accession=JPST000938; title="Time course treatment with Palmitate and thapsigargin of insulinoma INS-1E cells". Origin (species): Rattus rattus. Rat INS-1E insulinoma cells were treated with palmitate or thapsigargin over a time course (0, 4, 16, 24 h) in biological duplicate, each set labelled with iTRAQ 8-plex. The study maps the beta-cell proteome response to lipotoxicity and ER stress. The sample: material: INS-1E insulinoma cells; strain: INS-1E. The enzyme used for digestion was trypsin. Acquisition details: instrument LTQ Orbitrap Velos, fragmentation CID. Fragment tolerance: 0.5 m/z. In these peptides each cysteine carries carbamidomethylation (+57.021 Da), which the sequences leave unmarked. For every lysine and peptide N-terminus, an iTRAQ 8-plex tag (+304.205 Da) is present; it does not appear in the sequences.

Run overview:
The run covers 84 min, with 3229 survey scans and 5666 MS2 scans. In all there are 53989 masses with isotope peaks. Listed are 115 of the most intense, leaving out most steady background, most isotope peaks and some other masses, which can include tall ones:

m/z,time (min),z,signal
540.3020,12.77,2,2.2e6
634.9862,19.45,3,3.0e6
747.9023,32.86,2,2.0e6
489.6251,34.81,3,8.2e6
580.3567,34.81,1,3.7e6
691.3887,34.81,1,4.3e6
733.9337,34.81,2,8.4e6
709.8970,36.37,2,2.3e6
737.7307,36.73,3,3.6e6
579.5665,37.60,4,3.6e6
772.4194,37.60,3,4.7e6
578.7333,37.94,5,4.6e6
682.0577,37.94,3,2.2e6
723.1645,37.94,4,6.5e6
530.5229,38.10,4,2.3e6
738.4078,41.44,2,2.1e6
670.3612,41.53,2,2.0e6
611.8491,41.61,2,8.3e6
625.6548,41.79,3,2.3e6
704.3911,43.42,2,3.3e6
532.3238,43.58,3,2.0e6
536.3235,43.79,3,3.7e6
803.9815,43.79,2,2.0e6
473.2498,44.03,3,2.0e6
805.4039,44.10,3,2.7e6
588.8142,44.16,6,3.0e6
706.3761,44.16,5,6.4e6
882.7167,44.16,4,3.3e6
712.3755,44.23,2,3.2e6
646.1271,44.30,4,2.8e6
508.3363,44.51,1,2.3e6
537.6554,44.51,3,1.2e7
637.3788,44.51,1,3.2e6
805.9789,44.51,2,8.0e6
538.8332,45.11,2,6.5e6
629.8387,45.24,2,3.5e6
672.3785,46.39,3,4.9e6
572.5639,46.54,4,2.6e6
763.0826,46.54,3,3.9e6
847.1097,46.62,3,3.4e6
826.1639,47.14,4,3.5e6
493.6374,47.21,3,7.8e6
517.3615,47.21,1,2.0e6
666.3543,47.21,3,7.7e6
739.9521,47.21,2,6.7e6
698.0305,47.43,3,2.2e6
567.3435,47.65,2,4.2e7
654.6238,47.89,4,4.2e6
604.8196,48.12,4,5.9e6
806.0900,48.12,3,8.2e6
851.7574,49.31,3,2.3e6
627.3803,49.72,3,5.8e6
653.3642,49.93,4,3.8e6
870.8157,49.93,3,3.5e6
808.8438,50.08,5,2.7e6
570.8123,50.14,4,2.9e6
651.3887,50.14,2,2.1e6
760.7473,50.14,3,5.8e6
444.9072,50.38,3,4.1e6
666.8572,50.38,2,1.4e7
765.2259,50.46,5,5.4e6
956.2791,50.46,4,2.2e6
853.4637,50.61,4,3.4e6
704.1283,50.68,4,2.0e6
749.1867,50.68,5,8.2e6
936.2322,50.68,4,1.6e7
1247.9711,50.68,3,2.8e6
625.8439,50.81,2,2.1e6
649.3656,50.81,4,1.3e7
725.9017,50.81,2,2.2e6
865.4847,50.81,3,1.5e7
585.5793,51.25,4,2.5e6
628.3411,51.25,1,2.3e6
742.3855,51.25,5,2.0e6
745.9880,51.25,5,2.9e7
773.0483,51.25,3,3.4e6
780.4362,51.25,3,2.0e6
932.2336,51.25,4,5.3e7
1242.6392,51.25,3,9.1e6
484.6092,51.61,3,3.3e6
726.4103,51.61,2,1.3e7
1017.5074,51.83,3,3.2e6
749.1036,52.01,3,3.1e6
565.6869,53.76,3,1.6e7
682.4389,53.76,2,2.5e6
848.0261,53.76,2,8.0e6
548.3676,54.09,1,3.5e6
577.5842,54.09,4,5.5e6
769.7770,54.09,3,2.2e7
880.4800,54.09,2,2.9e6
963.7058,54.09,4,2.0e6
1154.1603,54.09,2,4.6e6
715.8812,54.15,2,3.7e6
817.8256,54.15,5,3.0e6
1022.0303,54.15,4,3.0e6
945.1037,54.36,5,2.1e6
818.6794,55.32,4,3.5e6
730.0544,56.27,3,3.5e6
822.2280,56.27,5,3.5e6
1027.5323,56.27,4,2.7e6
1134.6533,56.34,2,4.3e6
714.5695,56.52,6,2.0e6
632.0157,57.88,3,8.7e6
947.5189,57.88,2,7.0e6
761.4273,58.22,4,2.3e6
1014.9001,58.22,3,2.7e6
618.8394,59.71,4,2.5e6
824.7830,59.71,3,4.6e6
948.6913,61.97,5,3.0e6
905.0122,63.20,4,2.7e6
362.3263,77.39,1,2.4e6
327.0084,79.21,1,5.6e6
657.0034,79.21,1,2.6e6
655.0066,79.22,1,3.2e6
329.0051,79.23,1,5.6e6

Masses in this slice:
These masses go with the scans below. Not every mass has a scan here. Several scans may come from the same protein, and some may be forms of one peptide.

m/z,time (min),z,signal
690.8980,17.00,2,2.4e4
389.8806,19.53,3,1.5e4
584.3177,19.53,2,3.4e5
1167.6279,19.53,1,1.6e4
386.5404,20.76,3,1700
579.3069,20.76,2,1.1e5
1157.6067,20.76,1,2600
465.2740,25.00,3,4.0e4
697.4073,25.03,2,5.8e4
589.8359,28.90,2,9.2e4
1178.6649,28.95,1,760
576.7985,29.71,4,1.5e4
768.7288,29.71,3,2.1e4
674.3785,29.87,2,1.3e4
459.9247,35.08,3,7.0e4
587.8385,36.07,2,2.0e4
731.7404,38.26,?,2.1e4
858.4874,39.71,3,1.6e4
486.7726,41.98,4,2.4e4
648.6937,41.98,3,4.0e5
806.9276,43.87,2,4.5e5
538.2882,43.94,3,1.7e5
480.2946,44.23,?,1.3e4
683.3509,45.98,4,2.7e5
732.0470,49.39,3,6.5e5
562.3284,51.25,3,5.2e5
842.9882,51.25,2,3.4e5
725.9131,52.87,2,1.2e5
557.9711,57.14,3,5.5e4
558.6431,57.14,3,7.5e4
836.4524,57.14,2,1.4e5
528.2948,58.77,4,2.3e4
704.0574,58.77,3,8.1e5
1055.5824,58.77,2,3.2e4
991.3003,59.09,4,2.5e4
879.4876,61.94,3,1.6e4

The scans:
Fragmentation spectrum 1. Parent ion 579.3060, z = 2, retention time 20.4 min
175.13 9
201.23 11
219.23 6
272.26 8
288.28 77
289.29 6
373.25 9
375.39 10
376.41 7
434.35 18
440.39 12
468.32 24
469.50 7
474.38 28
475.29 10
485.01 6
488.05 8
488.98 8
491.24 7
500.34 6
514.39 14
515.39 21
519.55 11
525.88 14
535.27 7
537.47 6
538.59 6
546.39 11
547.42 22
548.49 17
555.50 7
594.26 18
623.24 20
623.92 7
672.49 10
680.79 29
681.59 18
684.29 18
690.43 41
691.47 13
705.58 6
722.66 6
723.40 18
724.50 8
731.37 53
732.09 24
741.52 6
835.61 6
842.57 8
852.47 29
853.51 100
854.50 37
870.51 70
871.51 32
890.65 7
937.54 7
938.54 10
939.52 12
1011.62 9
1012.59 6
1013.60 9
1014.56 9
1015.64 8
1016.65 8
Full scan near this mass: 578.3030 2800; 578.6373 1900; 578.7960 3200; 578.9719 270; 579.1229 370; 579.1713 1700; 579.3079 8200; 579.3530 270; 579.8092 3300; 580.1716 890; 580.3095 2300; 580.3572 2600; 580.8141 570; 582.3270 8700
First choice: YSEGEIR (confidence 0.98)
Protein: Ubiquitin carboxyl-terminal hydrolase (Uchl5, A0ABK0LGX9, Rattus norvegicus)
Identified fragments: y1 175.13 | y2 288.28 | a1 440.39 | b1 468.32 | b1 isotope 469.50 | y4 474.38 | y4 isotope 475.29 | b2-H2O 537.47 | b2 555.50 | b3 684.29 | y6 690.43 | y6 isotope 691.47 | b4-H2O 723.40 | b4-H2O isotope 724.50 | b4 741.52 | a5 842.57 | b5-H2O 852.47 | b5 870.51 | b5 isotope 871.51

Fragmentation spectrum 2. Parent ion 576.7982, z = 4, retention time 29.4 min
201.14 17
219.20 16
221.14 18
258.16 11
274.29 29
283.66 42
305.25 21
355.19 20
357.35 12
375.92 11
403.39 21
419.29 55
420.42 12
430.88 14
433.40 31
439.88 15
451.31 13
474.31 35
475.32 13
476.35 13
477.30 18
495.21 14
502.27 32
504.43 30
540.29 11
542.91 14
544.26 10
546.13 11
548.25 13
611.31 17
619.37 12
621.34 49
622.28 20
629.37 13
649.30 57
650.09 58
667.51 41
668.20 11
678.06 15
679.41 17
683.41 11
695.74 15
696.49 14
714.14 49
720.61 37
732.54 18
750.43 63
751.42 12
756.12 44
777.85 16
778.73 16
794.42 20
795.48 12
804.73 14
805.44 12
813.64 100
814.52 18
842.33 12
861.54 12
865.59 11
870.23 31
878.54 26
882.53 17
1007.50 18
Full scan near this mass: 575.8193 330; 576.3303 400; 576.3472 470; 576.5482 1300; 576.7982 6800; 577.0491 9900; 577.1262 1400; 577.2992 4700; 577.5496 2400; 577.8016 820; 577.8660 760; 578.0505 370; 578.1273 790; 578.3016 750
First choice: NM(ox)LDAKEQEM(ox)AEVR (confidence 0.99)
Protein: Lamin B2 (Lmnb2, D3ZLC1, Rattus norvegicus)
Identified fragments: y2 274.29 | y6²⁺ 375.92 | y3 403.39 | b1 419.29 | b1 isotope 420.42 | y7²⁺ 439.88 | y4 474.31 | y4 isotope 475.32 | y8²⁺ or y10³⁺ 504.43 | y5 621.34 | y5 isotope 622.28 | b6²⁺ 649.30 | b3 679.41 | b7²⁺ 714.14 | y9²⁺ 720.61 | y6 750.43 | y6 isotope 751.42 | y10²⁺ 756.12 | b4 794.42 | b4 isotope 795.48 | y11²⁺ 813.64 | b5 865.59 | y12²⁺ 870.23 | y7 878.54 | y8 1007.50

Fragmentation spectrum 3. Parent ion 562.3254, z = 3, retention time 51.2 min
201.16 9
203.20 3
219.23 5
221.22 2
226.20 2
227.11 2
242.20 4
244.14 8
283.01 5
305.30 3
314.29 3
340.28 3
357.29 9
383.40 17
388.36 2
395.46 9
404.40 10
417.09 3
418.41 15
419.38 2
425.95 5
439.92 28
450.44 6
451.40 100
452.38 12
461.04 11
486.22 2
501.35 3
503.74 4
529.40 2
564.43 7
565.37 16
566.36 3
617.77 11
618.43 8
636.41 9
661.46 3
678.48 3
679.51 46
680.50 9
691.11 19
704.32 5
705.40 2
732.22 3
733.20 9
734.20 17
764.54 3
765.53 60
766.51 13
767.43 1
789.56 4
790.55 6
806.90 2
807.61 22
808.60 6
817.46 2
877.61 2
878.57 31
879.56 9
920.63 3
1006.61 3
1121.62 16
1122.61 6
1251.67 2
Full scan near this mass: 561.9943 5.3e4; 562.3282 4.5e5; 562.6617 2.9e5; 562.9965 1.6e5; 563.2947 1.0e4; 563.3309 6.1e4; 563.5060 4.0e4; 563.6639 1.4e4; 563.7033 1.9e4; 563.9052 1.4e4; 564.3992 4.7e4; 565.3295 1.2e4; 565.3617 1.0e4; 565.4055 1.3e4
First choice: LM(ox)AEIQDLK (confidence 0.90)
Protein: THO complex subunit 5 homolog (Thoc5, Q68FX7, Rattus norvegicus)
Identified fragments: y3²⁺ 340.28 | b4²⁺ 383.40 | y4-H2O²⁺ 395.46 | y4²⁺ 404.40 | b1 418.41 | b1 isotope 419.38 | b5²⁺ 439.92 | y1 451.40 | y1 isotope 452.38 | y5²⁺ 461.04 | y2 564.43 | b2 565.37 | b2 isotope 566.36 | b8²⁺ 617.77 | b3 636.41 | y3-H2O 661.46 | y3 679.51 | y3 isotope 680.50 | b4 765.53 | b4 isotope 766.51 | y4-H2O 789.56 | y4-NH3 790.55 | y4 807.61 | y4 isotope 808.60 | b5 878.57 | b5 isotope 879.56 | y5 920.63 | b6 1006.61 | b7 1121.62 | b7 isotope 1122.61

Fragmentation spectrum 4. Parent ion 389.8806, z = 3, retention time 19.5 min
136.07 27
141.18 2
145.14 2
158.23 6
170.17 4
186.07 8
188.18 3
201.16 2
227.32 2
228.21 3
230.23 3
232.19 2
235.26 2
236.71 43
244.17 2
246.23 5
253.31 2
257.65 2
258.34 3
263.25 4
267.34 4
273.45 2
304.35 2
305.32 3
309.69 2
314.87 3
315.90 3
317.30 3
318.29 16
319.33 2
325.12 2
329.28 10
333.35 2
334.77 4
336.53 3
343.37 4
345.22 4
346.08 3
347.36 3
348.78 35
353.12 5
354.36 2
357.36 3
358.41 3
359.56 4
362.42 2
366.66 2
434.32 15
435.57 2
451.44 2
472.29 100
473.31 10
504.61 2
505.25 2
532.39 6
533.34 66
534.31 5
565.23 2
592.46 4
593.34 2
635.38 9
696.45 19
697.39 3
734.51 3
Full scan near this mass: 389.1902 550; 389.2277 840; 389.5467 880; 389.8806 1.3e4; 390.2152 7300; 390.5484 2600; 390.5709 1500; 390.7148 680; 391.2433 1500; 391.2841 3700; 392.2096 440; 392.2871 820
First choice: EVYPEAR (confidence 0.99)
Protein: 18 kDa Sin3-associated polypeptide (Sap18, A0ABK0LBN4, Rattus norvegicus)
Identified fragments: imm(Y) 136.07 | y4²⁺ 236.71 | y2 246.23 | y5²⁺ 318.29 | b3²⁺ 348.78 | b1 434.32 | y4 472.29 | y4 isotope 473.31 | b2 533.34 | b2 isotope 534.31 | y5 635.38 | b3 696.45 | b3 isotope 697.39 | y6 734.51

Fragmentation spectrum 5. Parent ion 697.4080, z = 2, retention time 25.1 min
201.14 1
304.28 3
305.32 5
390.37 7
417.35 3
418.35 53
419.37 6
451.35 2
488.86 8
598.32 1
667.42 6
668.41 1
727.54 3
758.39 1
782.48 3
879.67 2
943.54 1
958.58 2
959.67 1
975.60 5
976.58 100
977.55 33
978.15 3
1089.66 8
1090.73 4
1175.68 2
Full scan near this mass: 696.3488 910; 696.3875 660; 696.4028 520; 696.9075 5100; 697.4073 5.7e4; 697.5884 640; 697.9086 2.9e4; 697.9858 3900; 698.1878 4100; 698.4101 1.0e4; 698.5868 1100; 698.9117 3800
First choice: IPPDSEK (confidence 0.90); else LPPDSEK (confidence 0.05)
Protein: Vigilin (Hdlbp, Q9Z1A6, Rattus norvegicus)
Identified fragments for the first candidate: a1 390.37 | b1 418.35 | b1 isotope 419.37 | y1 451.35 | y6²⁺ 488.86 | y3 667.42 | y3 isotope 668.41 | b4 727.54 | y4 782.48 | y5 879.67 | b6 943.54 | y6-H2O 958.58 | y6-H2O isotope 959.67 | y6 976.58 | y6 isotope 977.55

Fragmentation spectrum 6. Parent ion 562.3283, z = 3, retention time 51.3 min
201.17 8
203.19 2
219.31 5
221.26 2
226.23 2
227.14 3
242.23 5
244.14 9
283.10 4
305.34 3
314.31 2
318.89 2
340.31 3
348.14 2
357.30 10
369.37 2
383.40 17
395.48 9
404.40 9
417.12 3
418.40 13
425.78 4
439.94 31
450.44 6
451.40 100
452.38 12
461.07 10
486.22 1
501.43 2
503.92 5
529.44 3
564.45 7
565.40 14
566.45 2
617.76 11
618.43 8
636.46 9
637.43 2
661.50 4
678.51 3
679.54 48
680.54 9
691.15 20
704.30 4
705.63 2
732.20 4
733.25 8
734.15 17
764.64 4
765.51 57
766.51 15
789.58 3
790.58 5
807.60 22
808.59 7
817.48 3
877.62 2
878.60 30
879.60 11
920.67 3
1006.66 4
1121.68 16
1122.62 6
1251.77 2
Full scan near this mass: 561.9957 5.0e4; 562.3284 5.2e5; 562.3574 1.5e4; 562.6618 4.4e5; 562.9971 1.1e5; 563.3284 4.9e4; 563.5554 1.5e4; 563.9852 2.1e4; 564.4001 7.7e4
Same precursor as scan 3 and at about the same time. Recurring here: scan 3's y1, y2, y3, y3²⁺, y4, y4²⁺, y5 and y5²⁺.
First choice: LM(ox)AEIQDLK (confidence 0.99)
Protein: THO complex subunit 5 homolog (Thoc5, Q68FX7, Rattus norvegicus)
Identified fragments: y1²⁺ 226.23 | y3²⁺ 340.31 | b4²⁺ 383.40 | y4-H2O²⁺ 395.48 | y4²⁺ 404.40 | b1 418.40 | b5²⁺ 439.94 | y1 451.40 | y1 isotope 452.38 | y5²⁺ 461.07 | b6²⁺ 503.92 | y2 564.45 | b2 565.40 | b2 isotope 566.45 | b8²⁺ 617.76 | b3 636.46 | b3 isotope 637.43 | y3-H2O 661.50 | y3 679.54 | y3 isotope 680.54 | b4 765.51 | b4 isotope 766.51 | y4-H2O 789.58 | y4-NH3 790.58 | y4 807.60 | y4 isotope 808.59 | b5 878.60 | b5 isotope 879.60 | y5 920.67 | b6 1006.66 | b7 1121.68 | b7 isotope 1122.62

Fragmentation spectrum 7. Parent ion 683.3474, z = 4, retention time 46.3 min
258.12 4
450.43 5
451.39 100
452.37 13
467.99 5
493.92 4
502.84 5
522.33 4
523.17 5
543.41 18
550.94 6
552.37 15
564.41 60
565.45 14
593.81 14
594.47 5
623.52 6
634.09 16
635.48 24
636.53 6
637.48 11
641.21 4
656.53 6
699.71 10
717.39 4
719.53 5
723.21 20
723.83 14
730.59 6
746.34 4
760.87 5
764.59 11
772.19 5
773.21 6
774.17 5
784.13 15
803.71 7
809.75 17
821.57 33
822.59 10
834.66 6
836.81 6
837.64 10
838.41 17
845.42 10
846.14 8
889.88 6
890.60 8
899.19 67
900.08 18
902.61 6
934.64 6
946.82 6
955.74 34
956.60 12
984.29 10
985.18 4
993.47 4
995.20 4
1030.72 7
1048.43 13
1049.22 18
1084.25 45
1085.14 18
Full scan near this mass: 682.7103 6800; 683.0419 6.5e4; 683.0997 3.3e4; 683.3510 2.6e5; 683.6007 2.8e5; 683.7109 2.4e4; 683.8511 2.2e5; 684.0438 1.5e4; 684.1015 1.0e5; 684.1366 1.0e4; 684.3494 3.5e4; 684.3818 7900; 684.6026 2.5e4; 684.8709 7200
First choice: H(ox)IDCASVYGNETEIGEALK (confidence 0.35)
Protein: Aldo-keto reductase family 1 member A1 (Akr1a1, P51635, Rattus norvegicus), if the peptide is right
Identified fragments: y1 451.39 | y1 isotope 452.37 | y6²⁺ 467.99 | b6²⁺ 502.84 | a2 543.41 | b7²⁺ 552.37 | y2 564.41 | y2 isotope 565.45 | b8²⁺ 634.09 | y3 635.48 | y3 isotope 636.53 | b10²⁺ 719.53 | y4 764.59 | b11²⁺ 784.13 | y5 821.57 | y5 isotope 822.59 | b12²⁺ 834.66 | b13²⁺ 899.19 | y6 934.64 | b14²⁺ 955.74 | b15²⁺ 984.29 | b16²⁺ 1048.43 | b17²⁺ 1084.25

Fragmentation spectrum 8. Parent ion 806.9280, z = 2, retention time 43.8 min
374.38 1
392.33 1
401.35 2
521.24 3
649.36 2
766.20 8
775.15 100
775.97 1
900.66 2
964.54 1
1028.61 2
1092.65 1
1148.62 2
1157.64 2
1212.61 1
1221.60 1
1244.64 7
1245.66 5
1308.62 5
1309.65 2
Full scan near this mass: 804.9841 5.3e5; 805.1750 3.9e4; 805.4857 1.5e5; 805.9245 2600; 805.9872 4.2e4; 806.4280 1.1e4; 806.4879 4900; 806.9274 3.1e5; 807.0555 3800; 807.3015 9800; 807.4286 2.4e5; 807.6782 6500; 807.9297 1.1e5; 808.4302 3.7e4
First choice: SEQSSM(ox)LELLR (confidence 0.90)
Protein: Vacuolar protein sorting-associated protein 53 homolog (Vps53, A6HGU5, Rattus norvegicus)
Identified fragments: y3 401.35 | b2 521.24 | b3 649.36 | b8 1212.61 | b9-NH3 1308.62 | b9-NH3 isotope 1309.65

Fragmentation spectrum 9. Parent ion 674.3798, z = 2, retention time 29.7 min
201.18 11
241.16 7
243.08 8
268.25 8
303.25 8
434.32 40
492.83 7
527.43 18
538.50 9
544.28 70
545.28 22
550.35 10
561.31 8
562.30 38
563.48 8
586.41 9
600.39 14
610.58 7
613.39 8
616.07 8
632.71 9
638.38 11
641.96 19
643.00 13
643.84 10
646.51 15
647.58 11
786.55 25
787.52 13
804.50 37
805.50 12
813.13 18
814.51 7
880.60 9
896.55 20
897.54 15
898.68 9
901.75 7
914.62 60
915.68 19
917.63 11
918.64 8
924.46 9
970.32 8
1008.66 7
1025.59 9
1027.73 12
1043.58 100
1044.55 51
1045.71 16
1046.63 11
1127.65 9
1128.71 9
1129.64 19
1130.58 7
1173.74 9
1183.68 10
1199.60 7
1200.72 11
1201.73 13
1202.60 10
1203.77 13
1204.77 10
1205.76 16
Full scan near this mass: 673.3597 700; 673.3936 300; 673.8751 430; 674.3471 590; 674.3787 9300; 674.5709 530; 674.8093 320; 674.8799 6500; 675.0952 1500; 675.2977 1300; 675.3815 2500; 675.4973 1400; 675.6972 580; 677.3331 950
First choice: EQLELQQR (confidence 0.99)
Protein: Mitotic arrest deficient 1 like 1 (Mad1l1, A0A8I6A596, Rattus norvegicus)
Identified fragments: y2 303.25 | b1 434.32 | y4-NH3 527.43 | y4 544.28 | b2 562.30 | b2 isotope 563.48 | y6 786.55 | b4 804.50 | b4 isotope 805.50 | y7-H2O 896.55 | y7 914.62 | y7 isotope 915.68 | b5 917.63 | b5 isotope 918.64 | b6-H2O 1027.73 | b7 1173.74

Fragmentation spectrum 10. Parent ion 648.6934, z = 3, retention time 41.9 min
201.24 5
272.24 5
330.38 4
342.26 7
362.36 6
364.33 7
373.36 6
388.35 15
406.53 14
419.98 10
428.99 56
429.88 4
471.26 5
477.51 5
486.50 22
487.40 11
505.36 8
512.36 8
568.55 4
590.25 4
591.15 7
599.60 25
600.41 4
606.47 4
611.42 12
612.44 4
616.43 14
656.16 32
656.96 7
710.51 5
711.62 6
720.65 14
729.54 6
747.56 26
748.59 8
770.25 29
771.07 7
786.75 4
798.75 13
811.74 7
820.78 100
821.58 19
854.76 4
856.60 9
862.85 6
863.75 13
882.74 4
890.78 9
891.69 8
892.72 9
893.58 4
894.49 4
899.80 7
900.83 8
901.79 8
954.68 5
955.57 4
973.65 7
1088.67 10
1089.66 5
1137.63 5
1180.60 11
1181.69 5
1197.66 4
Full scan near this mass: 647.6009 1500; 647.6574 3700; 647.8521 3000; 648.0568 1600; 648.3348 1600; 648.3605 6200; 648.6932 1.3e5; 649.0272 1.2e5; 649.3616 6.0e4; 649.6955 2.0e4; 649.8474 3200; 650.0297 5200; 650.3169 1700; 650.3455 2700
First choice: TVEIPEDEVVRTPR (confidence 0.99)
Protein: Protein LYRIC (Mtdh, Q9Z1W6, Rattus norvegicus)
Identified fragments: y2 272.24 | y6²⁺ 364.33 | y3 373.36 | y7-H2O²⁺ 419.98 | y7²⁺ 428.99 | y8²⁺ 486.50 | b2 505.36 | y4-NH3 512.36 | y10²⁺ 599.60 | a3 606.47 | y5-NH3 611.42 | y5-NH3 isotope 612.44 | b3-H2O 616.43 | y11²⁺ 656.16 | y6-NH3 710.51 | y12²⁺ 720.65 | b4-H2O 729.54 | b4 747.56 | b4 isotope 748.59 | y13²⁺ 770.25 | b11²⁺ 786.75 | y7 856.60 | b6 973.65 | b7 1088.67 | b7 isotope 1089.66 | y10 1197.66

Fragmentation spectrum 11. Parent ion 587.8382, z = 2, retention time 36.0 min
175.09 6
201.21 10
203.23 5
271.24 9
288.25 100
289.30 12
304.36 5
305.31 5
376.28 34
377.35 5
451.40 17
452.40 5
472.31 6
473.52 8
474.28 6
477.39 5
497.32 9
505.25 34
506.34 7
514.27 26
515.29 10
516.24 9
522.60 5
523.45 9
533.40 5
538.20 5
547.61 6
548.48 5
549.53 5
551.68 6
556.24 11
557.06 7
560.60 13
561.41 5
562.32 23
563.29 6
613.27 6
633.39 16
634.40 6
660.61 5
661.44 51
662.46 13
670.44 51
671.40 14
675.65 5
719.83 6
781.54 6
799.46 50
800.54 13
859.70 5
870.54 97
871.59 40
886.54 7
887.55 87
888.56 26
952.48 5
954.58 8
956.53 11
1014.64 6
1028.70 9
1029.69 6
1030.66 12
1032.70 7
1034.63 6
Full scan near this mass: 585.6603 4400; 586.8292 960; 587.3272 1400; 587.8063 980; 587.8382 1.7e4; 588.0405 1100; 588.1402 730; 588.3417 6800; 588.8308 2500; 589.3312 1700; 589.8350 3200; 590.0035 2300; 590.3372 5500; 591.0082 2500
First choice: AEGVPELR (confidence 0.99)
Protein: G protein-regulated inducer of neurite outgrowth 1 (Gprin1, A0A8I6AJM0, Rattus norvegicus)
Identified fragments: y1 175.09 | y2-NH3 271.24 | y2 288.25 | b1 376.28 | b1 isotope 377.35 | a2 477.39 | y4-NH3 497.32 | b2 505.25 | b2 isotope 506.34 | y4 514.27 | y4 isotope 515.29 | b3 562.32 | b3 isotope 563.29 | a4 633.39 | b4 661.44 | b4 isotope 662.46 | y6 670.44 | y6 isotope 671.40 | y7-H2O 781.54 | y7 799.46 | y7 isotope 800.54 | b6 887.55 | b6 isotope 888.56

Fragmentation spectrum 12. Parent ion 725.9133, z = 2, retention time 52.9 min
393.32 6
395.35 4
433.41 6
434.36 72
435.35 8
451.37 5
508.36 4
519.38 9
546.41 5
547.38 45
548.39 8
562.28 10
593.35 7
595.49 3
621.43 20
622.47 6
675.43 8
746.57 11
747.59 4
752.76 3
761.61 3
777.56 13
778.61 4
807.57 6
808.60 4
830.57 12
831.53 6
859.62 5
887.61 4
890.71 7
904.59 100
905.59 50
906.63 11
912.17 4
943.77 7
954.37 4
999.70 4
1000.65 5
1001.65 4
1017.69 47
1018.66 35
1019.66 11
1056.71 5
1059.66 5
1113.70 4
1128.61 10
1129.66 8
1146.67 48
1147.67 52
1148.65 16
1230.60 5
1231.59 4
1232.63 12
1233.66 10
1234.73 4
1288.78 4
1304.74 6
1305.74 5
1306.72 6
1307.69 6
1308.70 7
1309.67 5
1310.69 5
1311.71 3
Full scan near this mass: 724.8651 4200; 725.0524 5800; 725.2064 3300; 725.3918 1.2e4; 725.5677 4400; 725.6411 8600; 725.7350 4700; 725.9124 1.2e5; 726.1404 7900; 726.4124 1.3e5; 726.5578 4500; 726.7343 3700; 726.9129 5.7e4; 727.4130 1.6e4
First choice: ELPGELLGYR (confidence 0.99)
Protein: Receptor-type tyrosine-protein phosphatase F (Ptprf, Q64604, Rattus norvegicus)
Identified fragments: y3 395.35 | b1 434.36 | b1 isotope 435.35 | y4 508.36 | a2 519.38 | b2 547.38 | b2 isotope 548.39 | y5 621.43 | y5 isotope 622.47 | y7 807.57 | y7 isotope 808.60 | b5 830.57 | b5 isotope 831.53 | y8-NH3 887.61 | y8 904.59 | y8 isotope 905.59 | b6 943.77 | y9-H2O 999.70 | y9-NH3 1000.65 | y9 1017.69 | y9 isotope 1018.66 | b7 1056.71 | b8 1113.70

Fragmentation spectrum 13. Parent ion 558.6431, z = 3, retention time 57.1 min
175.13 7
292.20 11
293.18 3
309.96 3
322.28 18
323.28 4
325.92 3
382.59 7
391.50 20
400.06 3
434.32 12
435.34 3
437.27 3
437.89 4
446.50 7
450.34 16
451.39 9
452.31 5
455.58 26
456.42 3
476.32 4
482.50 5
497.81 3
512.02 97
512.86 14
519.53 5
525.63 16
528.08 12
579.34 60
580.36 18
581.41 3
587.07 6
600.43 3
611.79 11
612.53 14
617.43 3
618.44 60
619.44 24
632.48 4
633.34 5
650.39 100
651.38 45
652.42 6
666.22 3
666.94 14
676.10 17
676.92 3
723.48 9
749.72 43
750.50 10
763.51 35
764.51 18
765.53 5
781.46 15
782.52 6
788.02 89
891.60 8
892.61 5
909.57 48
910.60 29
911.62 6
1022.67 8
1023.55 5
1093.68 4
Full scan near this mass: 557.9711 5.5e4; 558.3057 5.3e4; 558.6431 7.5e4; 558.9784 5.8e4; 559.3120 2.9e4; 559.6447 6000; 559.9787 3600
First choice: ELAYQIAEQFR with an M+2 precursor (confidence 0.90)
Protein: Probable ATP-dependent RNA helicase DDX49 (rCG_38846, A6KA65, Rattus norvegicus)
Identified fragments: y1 175.13 | y2 322.28 | y5²⁺ 325.92 | b4²⁺ 391.50 | b1 434.32 | b1 isotope 435.34 | y7-H2O²⁺ 437.27 | y3 450.34 | b5²⁺ 455.58 | b6²⁺ 512.02 | y8²⁺ 528.08 | y4 579.34 | y4 isotope 580.36 | b3-H2O 600.43 | b3 618.44 | b3 isotope 619.44 | y5-NH3 633.34 | y5 650.39 | y5 isotope 651.38 | b9-H2O²⁺ 666.94 | b9²⁺ 676.10 | b10²⁺ 749.72 | y6 763.51 | y6 isotope 764.51 | b4 781.46 | b4 isotope 782.52 | y7 891.60 | y7 isotope 892.61 | b5 909.57 | b5 isotope 910.60 | b6 1022.67 | b6 isotope 1023.55 | b7 1093.68

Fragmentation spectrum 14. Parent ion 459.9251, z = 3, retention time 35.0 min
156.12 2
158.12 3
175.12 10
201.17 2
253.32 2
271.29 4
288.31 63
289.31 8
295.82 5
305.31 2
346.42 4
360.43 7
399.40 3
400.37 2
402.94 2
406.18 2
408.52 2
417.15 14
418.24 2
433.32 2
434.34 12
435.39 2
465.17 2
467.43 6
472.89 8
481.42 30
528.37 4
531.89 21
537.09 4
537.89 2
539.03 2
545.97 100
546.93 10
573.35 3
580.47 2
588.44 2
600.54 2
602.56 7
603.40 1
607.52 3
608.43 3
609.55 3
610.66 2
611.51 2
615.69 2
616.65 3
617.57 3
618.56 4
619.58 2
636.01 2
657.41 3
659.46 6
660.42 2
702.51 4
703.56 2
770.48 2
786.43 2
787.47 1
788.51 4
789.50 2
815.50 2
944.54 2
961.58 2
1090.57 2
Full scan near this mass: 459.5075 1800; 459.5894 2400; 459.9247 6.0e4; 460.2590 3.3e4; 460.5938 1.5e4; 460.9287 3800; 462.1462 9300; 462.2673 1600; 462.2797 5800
First choice: ERELEEIR (confidence 0.80); else ERELEELR (confidence 0.20)
Protein: U4/U6.U5 tri-snRNP-associated protein 1 (Sart1, Q5XIW8, Rattus norvegicus)
Identified fragments for the first candidate: y1-NH3 158.12 | y1 175.12 | y2-NH3 271.29 | y2 288.31 | b2²⁺ 295.82 | b3²⁺ 360.43 | y3-H2O 399.40 | b4²⁺ or y3 417.15 | b1 434.34 | b1 isotope 435.39 | b5²⁺ 481.42 | y4-H2O 528.37 | b6²⁺ 545.97 | b7²⁺ 602.56 | y5 659.46 | y5 isotope 660.42 | b3-NH3 702.51 | b3-NH3 isotope 703.56 | y6-H2O 770.48 | y6 788.51 | y6 isotope 789.50 | b5 961.58 | b6 1090.57

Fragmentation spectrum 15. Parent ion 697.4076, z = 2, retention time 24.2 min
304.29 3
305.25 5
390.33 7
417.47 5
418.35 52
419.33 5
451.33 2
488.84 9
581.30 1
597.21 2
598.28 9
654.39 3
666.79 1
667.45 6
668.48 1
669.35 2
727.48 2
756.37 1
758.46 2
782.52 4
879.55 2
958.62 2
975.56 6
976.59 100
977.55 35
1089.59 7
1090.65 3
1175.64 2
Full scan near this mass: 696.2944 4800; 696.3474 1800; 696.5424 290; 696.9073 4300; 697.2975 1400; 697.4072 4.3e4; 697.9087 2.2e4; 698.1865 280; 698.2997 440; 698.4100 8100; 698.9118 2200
The same precursor as scan 5. The peaks in common include scan 5's b1, b4, y1, y3, y4, y5, y6 and y6²⁺.
First choice: IPPDSEK (confidence 0.90); else LPPDSEK (confidence 0.05)
Protein: Vigilin (Hdlbp, Q9Z1A6, Rattus norvegicus)
Identified fragments for the first candidate: a1 390.33 | b1 418.35 | b1 isotope 419.33 | y1 451.33 | y6²⁺ 488.84 | y3 667.45 | y3 isotope 668.48 | b4 727.48 | y4 782.52 | y5 879.55 | y6-H2O 958.62 | y6 976.59 | y6 isotope 977.55

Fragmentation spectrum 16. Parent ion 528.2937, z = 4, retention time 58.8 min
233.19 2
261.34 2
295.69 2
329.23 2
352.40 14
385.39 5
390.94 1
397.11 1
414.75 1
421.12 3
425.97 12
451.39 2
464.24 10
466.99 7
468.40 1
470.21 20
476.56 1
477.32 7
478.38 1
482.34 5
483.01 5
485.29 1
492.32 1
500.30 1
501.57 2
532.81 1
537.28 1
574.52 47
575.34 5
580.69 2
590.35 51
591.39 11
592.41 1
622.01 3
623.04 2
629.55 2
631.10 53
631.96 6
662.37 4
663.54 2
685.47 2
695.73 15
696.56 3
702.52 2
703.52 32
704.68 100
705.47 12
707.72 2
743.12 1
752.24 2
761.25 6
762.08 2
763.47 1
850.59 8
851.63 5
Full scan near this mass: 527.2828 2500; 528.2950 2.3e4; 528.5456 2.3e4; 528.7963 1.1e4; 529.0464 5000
First choice: GDLLFLTNFREDPIR (confidence 0.99)
Protein: Signal peptidase complex catalytic subunit SEC11C (Sec11c, Q9WTR7, Rattus norvegicus)
Identified fragments: b4²⁺ 352.40 | y3 385.39 | b5²⁺ 425.97 | y7²⁺ 466.99 | y11³⁺ 470.21 | b2 477.32 | b2 isotope 478.38 | y9²⁺ 574.52 | y10-H2O²⁺ 622.01 | y10²⁺ 631.10 | y11-H2O²⁺ 695.73 | b4 703.52 | y11²⁺ 704.68 | y12²⁺ 761.25 | b5 850.59 | b5 isotope 851.63

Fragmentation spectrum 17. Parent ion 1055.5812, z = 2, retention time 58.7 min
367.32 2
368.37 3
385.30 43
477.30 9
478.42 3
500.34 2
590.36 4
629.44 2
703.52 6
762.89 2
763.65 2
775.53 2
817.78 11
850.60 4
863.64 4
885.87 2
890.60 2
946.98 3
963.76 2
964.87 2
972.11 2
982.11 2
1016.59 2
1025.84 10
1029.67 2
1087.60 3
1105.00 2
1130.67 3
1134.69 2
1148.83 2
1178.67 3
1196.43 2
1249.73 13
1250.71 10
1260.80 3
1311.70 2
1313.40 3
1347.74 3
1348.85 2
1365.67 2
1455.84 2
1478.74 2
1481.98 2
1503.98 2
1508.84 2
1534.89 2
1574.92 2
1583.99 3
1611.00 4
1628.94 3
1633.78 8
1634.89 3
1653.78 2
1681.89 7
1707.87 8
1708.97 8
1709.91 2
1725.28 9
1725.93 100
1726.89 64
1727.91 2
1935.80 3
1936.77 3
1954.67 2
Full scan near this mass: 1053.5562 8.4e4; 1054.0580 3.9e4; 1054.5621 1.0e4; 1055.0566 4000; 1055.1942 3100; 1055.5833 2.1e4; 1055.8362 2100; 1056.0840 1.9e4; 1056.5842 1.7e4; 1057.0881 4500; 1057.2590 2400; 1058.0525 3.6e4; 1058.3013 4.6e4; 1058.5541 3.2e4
Same neutral mass as scan 16, at another charge and at about the same time. Shared peaks include that scan's b2, b4, b5 and y3.
First choice: GDLLFLTNFREDPIR (confidence 0.99)
Protein: Signal peptidase complex catalytic subunit SEC11C (Sec11c, Q9WTR7, Rattus norvegicus)
Identified fragments: y3-H2O 367.32 | y3-NH3 368.37 | y3 385.30 | b2 477.30 | b2 isotope 478.42 | y4 500.34 | b3 590.36 | y5 629.44 | b4 703.52 | y13²⁺ 817.78 | b5 850.60 | b12²⁺ 863.64 | b6 963.76 | b6 isotope 964.87 | y8-NH3 1029.67 | y9-NH3 1130.67 | b8 1178.67 | y10 1260.80 | b10 1481.98 | b11 1611.00 | b12-H2O 1707.87 | b12 1725.93 | b12 isotope 1726.89

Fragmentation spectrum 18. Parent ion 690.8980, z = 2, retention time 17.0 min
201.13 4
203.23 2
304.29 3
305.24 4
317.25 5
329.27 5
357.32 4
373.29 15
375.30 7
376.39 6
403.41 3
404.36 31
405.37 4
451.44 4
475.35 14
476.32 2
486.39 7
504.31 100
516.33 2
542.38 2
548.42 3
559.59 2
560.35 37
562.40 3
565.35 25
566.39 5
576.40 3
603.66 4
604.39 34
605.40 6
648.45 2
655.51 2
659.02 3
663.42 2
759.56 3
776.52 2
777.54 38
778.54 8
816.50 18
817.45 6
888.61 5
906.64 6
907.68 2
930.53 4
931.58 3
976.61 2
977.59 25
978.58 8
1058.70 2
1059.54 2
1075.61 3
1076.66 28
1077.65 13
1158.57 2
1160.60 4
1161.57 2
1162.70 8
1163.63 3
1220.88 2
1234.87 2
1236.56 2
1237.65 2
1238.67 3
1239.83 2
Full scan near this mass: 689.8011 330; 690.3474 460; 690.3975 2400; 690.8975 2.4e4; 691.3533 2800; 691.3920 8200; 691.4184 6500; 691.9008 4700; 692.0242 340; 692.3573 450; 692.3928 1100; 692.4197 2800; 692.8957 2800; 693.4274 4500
First choice: VAEPDNK (confidence 0.80)
Protein: DNA topoisomerase 1 (Top1, Q9WUL0, Rattus norvegicus) (or a close relative), if the peptide is right
Identified fragments: b1 404.36 | b1 isotope 405.37 | y1 451.44 | b2 475.35 | b2 isotope 476.32 | y2-NH3 548.42 | y2 565.35 | y2 isotope 566.39 | a3 576.40 | b3 604.39 | b3 isotope 605.40 | y3-NH3 663.42 | y4-H2O 759.56 | y4 777.54 | y4 isotope 778.54 | b5 816.50 | b5 isotope 817.45 | y5-H2O 888.61 | y5 906.64 | y5 isotope 907.68 | b6 930.53 | b6 isotope 931.58 | y6 977.59 | y6 isotope 978.58

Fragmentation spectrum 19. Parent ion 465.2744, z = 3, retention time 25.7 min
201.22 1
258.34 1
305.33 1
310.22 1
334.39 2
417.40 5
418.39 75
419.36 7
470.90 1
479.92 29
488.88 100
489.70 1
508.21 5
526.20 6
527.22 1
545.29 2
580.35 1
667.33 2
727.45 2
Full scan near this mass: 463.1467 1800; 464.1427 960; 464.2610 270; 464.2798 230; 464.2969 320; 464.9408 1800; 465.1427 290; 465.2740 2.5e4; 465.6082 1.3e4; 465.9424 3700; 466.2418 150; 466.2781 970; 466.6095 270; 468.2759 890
Same neutral mass as scan 5, at another charge. The peaks in common include that scan's b1, b4 and y6²⁺.
First choice: IPPDSEK (confidence 0.85); else LPPDSEK (confidence 0.05)
Protein: Vigilin (Hdlbp, Q9Z1A6, Rattus norvegicus)
Identified fragments for the first candidate: y3²⁺ 334.39 | b1 418.39 | b1 isotope 419.36 | y6-H2O²⁺ 479.92 | y6²⁺ 488.88 | b4 727.45

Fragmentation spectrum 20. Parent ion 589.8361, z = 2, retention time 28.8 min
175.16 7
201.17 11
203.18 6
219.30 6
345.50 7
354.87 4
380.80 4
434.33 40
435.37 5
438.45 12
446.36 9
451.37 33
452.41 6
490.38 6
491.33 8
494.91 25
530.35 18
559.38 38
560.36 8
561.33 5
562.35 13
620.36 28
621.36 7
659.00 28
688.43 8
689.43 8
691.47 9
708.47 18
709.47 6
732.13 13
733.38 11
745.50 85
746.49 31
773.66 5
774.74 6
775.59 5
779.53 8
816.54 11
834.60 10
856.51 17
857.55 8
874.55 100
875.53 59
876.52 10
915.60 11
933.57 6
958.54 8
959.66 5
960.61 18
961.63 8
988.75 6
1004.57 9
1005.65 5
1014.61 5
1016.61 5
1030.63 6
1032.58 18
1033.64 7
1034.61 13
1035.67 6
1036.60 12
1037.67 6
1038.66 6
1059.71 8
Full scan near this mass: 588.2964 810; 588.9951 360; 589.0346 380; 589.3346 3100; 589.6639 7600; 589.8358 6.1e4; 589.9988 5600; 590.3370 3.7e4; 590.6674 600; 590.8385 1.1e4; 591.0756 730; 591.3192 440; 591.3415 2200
First choice: EGELTVAR (confidence 0.99)
Protein: Lamin B2 (Lmnb2, D3ZLC1, Rattus norvegicus)
Identified fragments: y1 175.16 | b1 434.33 | b1 isotope 435.37 | y4 446.36 | b2 491.33 | y5 559.38 | y5 isotope 560.36 | b3 620.36 | b3 isotope 621.36 | y6 688.43 | b4 733.38 | y7 745.50 | y7 isotope 746.49 | b5-H2O 816.54 | b5 834.60 | b6-H2O 915.60 | b6 933.57 | b7 1004.57 | b7 isotope 1005.65

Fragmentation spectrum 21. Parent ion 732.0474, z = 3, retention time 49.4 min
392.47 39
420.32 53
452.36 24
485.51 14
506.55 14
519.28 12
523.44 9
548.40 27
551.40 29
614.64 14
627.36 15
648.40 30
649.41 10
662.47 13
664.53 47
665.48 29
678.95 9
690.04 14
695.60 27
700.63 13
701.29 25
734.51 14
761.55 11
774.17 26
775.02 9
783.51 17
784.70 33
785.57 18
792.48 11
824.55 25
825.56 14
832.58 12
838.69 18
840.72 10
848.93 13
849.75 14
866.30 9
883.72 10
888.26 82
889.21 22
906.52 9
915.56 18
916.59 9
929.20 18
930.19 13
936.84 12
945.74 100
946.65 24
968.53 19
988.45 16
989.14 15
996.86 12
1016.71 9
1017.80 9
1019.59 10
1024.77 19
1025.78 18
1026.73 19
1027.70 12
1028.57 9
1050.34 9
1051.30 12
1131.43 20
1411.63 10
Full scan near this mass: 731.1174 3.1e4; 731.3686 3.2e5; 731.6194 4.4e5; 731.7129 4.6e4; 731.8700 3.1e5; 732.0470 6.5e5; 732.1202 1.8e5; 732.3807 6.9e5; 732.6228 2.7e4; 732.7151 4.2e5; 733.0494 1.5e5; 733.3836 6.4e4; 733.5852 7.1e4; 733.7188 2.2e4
First choice: DVEALTLYSDRYTTSR (confidence 0.99)
Protein: Store-operated calcium entry-associated regulatory factor (Saraf, Q6AYN2, Rattus norvegicus)
Identified fragments: y6²⁺ or a1 392.47 | b1 420.32 | b2 519.28 | y5 627.36 | b3 648.40 | b3 isotope 649.41 | b4-H2O 701.29 | y13²⁺ 774.17 | y6 783.51 | b11²⁺ 784.70 | b5 832.58 | y14²⁺ 838.69 | b12²⁺ 866.30 | y15²⁺ 888.26 | b6-H2O 915.56 | b10 1411.63

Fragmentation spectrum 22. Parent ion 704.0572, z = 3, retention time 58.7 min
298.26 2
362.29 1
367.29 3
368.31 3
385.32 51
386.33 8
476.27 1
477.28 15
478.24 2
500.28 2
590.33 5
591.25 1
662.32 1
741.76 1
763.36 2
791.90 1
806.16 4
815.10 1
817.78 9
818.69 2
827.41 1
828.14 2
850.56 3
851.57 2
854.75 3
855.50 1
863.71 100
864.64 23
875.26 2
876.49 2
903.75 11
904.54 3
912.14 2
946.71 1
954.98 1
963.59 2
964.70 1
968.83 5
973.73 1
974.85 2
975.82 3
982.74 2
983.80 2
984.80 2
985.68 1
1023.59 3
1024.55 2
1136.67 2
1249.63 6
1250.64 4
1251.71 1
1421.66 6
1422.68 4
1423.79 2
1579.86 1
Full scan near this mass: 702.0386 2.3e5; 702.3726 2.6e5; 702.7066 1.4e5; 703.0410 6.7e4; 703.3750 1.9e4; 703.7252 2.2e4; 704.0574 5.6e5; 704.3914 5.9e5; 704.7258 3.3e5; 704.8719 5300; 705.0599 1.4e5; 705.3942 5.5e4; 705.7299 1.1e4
Same neutral mass as scan 17, at another charge and at about the same time. Shared peaks include that scan's b2, b3, b5, b6, b12²⁺, y3 and y13²⁺.
First choice: GDLLFLTNFREDPIR (confidence 0.99)
Protein: Signal peptidase complex catalytic subunit SEC11C (Sec11c, Q9WTR7, Rattus norvegicus)
Identified fragments: b1 362.29 | y3-H2O 367.29 | y3-NH3 368.31 | y3 385.32 | y3 isotope 386.33 | b2 477.28 | b2 isotope 478.24 | b3 590.33 | b3 isotope 591.25 | b11²⁺ 806.16 | y13²⁺ 817.78 | b5 850.56 | b5 isotope 851.57 | b12²⁺ 863.71 | b13-NH3²⁺ 903.75 | b6 963.59 | b6 isotope 964.70 | b14²⁺ 968.83

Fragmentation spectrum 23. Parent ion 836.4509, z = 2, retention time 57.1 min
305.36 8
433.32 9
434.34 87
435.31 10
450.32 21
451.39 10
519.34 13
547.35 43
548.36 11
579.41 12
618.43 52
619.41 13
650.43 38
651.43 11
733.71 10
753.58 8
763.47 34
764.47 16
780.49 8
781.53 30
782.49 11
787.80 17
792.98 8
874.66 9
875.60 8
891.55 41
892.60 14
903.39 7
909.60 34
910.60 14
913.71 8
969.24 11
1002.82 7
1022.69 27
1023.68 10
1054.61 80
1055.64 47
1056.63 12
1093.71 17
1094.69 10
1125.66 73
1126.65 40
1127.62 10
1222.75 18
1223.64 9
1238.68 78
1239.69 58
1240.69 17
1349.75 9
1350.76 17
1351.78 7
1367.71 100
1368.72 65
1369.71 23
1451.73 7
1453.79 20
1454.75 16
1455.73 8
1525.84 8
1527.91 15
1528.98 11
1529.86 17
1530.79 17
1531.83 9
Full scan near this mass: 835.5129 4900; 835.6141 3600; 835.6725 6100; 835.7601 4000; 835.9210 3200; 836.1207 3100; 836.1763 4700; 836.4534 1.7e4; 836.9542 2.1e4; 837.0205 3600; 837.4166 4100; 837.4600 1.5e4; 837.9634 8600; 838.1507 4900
First choice: ELAYQIAEQFR (confidence 0.99)
Protein: Probable ATP-dependent RNA helicase DDX49 (rCG_38846, A6KA65, Rattus norvegicus)
Identified fragments: y2-NH3 305.36 | y3-NH3 433.32 | b1 434.34 | b1 isotope 435.31 | y3 450.32 | a2 519.34 | b2 547.35 | b2 isotope 548.36 | y4 579.41 | b3 618.43 | b3 isotope 619.41 | y5 650.43 | y5 isotope 651.43 | a4 753.58 | y6 763.47 | y6 isotope 764.47 | b4 781.53 | b4 isotope 782.49 | y7 891.55 | b5 909.60 | b5 isotope 910.60 | b6 1022.69 | b6 isotope 1023.68 | y8 1054.61 | y8 isotope 1055.64 | b7 1093.71 | b7 isotope 1094.69 | y9 1125.66 | y9 isotope 1126.65 | b8 1222.75 | b8 isotope 1223.64 | y10 1238.68 | y10 isotope 1239.69 | b9 1350.76 | b9 isotope 1351.78

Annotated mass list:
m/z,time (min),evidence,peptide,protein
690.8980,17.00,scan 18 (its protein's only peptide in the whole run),VAEPDNK (uncertain),"Top1 (or a close relative), if the peptide is right (rests on one peptide)"
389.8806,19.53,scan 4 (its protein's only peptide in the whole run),EVYPEAR,Sap18 (rests on one peptide)
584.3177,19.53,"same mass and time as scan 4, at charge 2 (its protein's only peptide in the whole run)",EVYPEAR,Sap18 (rests on one peptide)
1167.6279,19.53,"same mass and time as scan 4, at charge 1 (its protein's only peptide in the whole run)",EVYPEAR,Sap18 (rests on one peptide)
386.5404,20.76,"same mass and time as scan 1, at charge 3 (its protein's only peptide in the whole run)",YSEGEIR,Uchl5 (rests on one peptide)
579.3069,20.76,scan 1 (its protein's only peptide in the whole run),YSEGEIR,Uchl5 (rests on one peptide)
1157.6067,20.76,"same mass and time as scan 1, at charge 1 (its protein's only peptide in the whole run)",YSEGEIR,Uchl5 (rests on one peptide)
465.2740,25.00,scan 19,IPPDSEK,Hdlbp
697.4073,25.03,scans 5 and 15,IPPDSEK,Hdlbp
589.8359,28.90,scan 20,EGELTVAR,Lmnb2
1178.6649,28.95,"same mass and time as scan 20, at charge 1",EGELTVAR,Lmnb2
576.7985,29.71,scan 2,NM(ox)LDAKEQEM(ox)AEVR,Lmnb2
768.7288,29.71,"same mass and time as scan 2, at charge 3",NM(ox)LDAKEQEM(ox)AEVR,Lmnb2
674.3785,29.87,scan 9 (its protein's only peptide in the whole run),EQLELQQR,Mad1l1 (rests on one peptide)
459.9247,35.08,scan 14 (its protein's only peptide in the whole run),ERELEEIR (I or L uncertain),Sart1 (rests on one peptide)
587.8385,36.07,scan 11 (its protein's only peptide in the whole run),AEGVPELR,Gprin1 (rests on one peptide)
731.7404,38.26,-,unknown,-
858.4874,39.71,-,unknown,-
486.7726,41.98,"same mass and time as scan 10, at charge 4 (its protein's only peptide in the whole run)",TVEIPEDEVVRTPR,Mtdh (rests on one peptide)
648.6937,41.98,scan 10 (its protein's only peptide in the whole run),TVEIPEDEVVRTPR,Mtdh (rests on one peptide)
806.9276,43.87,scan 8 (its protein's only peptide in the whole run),SEQSSM(ox)LELLR,Vps53 (rests on one peptide)
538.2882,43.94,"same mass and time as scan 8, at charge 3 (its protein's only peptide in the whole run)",SEQSSM(ox)LELLR,Vps53 (rests on one peptide)
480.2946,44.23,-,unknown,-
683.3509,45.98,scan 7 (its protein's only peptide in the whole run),H(ox)IDCASVYGNETEIGEALK (only a guess),"Akr1a1, if the peptide is right (rests on one peptide)"
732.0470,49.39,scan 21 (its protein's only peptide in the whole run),DVEALTLYSDRYTTSR,Saraf (rests on one peptide)
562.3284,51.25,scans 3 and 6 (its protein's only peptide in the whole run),LM(ox)AEIQDLK,Thoc5 (rests on one peptide)
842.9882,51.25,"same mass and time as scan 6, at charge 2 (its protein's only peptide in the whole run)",LM(ox)AEIQDLK,Thoc5 (rests on one peptide)
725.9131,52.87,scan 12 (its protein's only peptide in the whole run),ELPGELLGYR,Ptprf (rests on one peptide)
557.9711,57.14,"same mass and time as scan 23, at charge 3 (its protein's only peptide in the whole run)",ELAYQIAEQFR,Probable ATP-dependent RNA helicase DDX49 (A6KA65) (rests on one peptide)
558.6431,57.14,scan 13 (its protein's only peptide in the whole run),ELAYQIAEQFR with an M+2 precursor,Probable ATP-dependent RNA helicase DDX49 (A6KA65) (rests on one peptide)
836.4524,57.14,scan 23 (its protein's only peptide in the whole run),ELAYQIAEQFR,Probable ATP-dependent RNA helicase DDX49 (A6KA65) (rests on one peptide)
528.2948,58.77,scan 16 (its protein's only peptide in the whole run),GDLLFLTNFREDPIR,Sec11c (rests on one peptide)
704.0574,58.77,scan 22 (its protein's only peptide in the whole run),GDLLFLTNFREDPIR,Sec11c (rests on one peptide)
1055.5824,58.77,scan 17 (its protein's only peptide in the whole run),GDLLFLTNFREDPIR,Sec11c (rests on one peptide)
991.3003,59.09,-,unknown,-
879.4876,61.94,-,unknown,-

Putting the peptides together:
- Scans 2 and 20: 2 peptides of Lamin B2 (Lmnb2, D3ZLC1, Rattus norvegicus). These scans cover residues 135-142 and 347-360 of its 640 residues.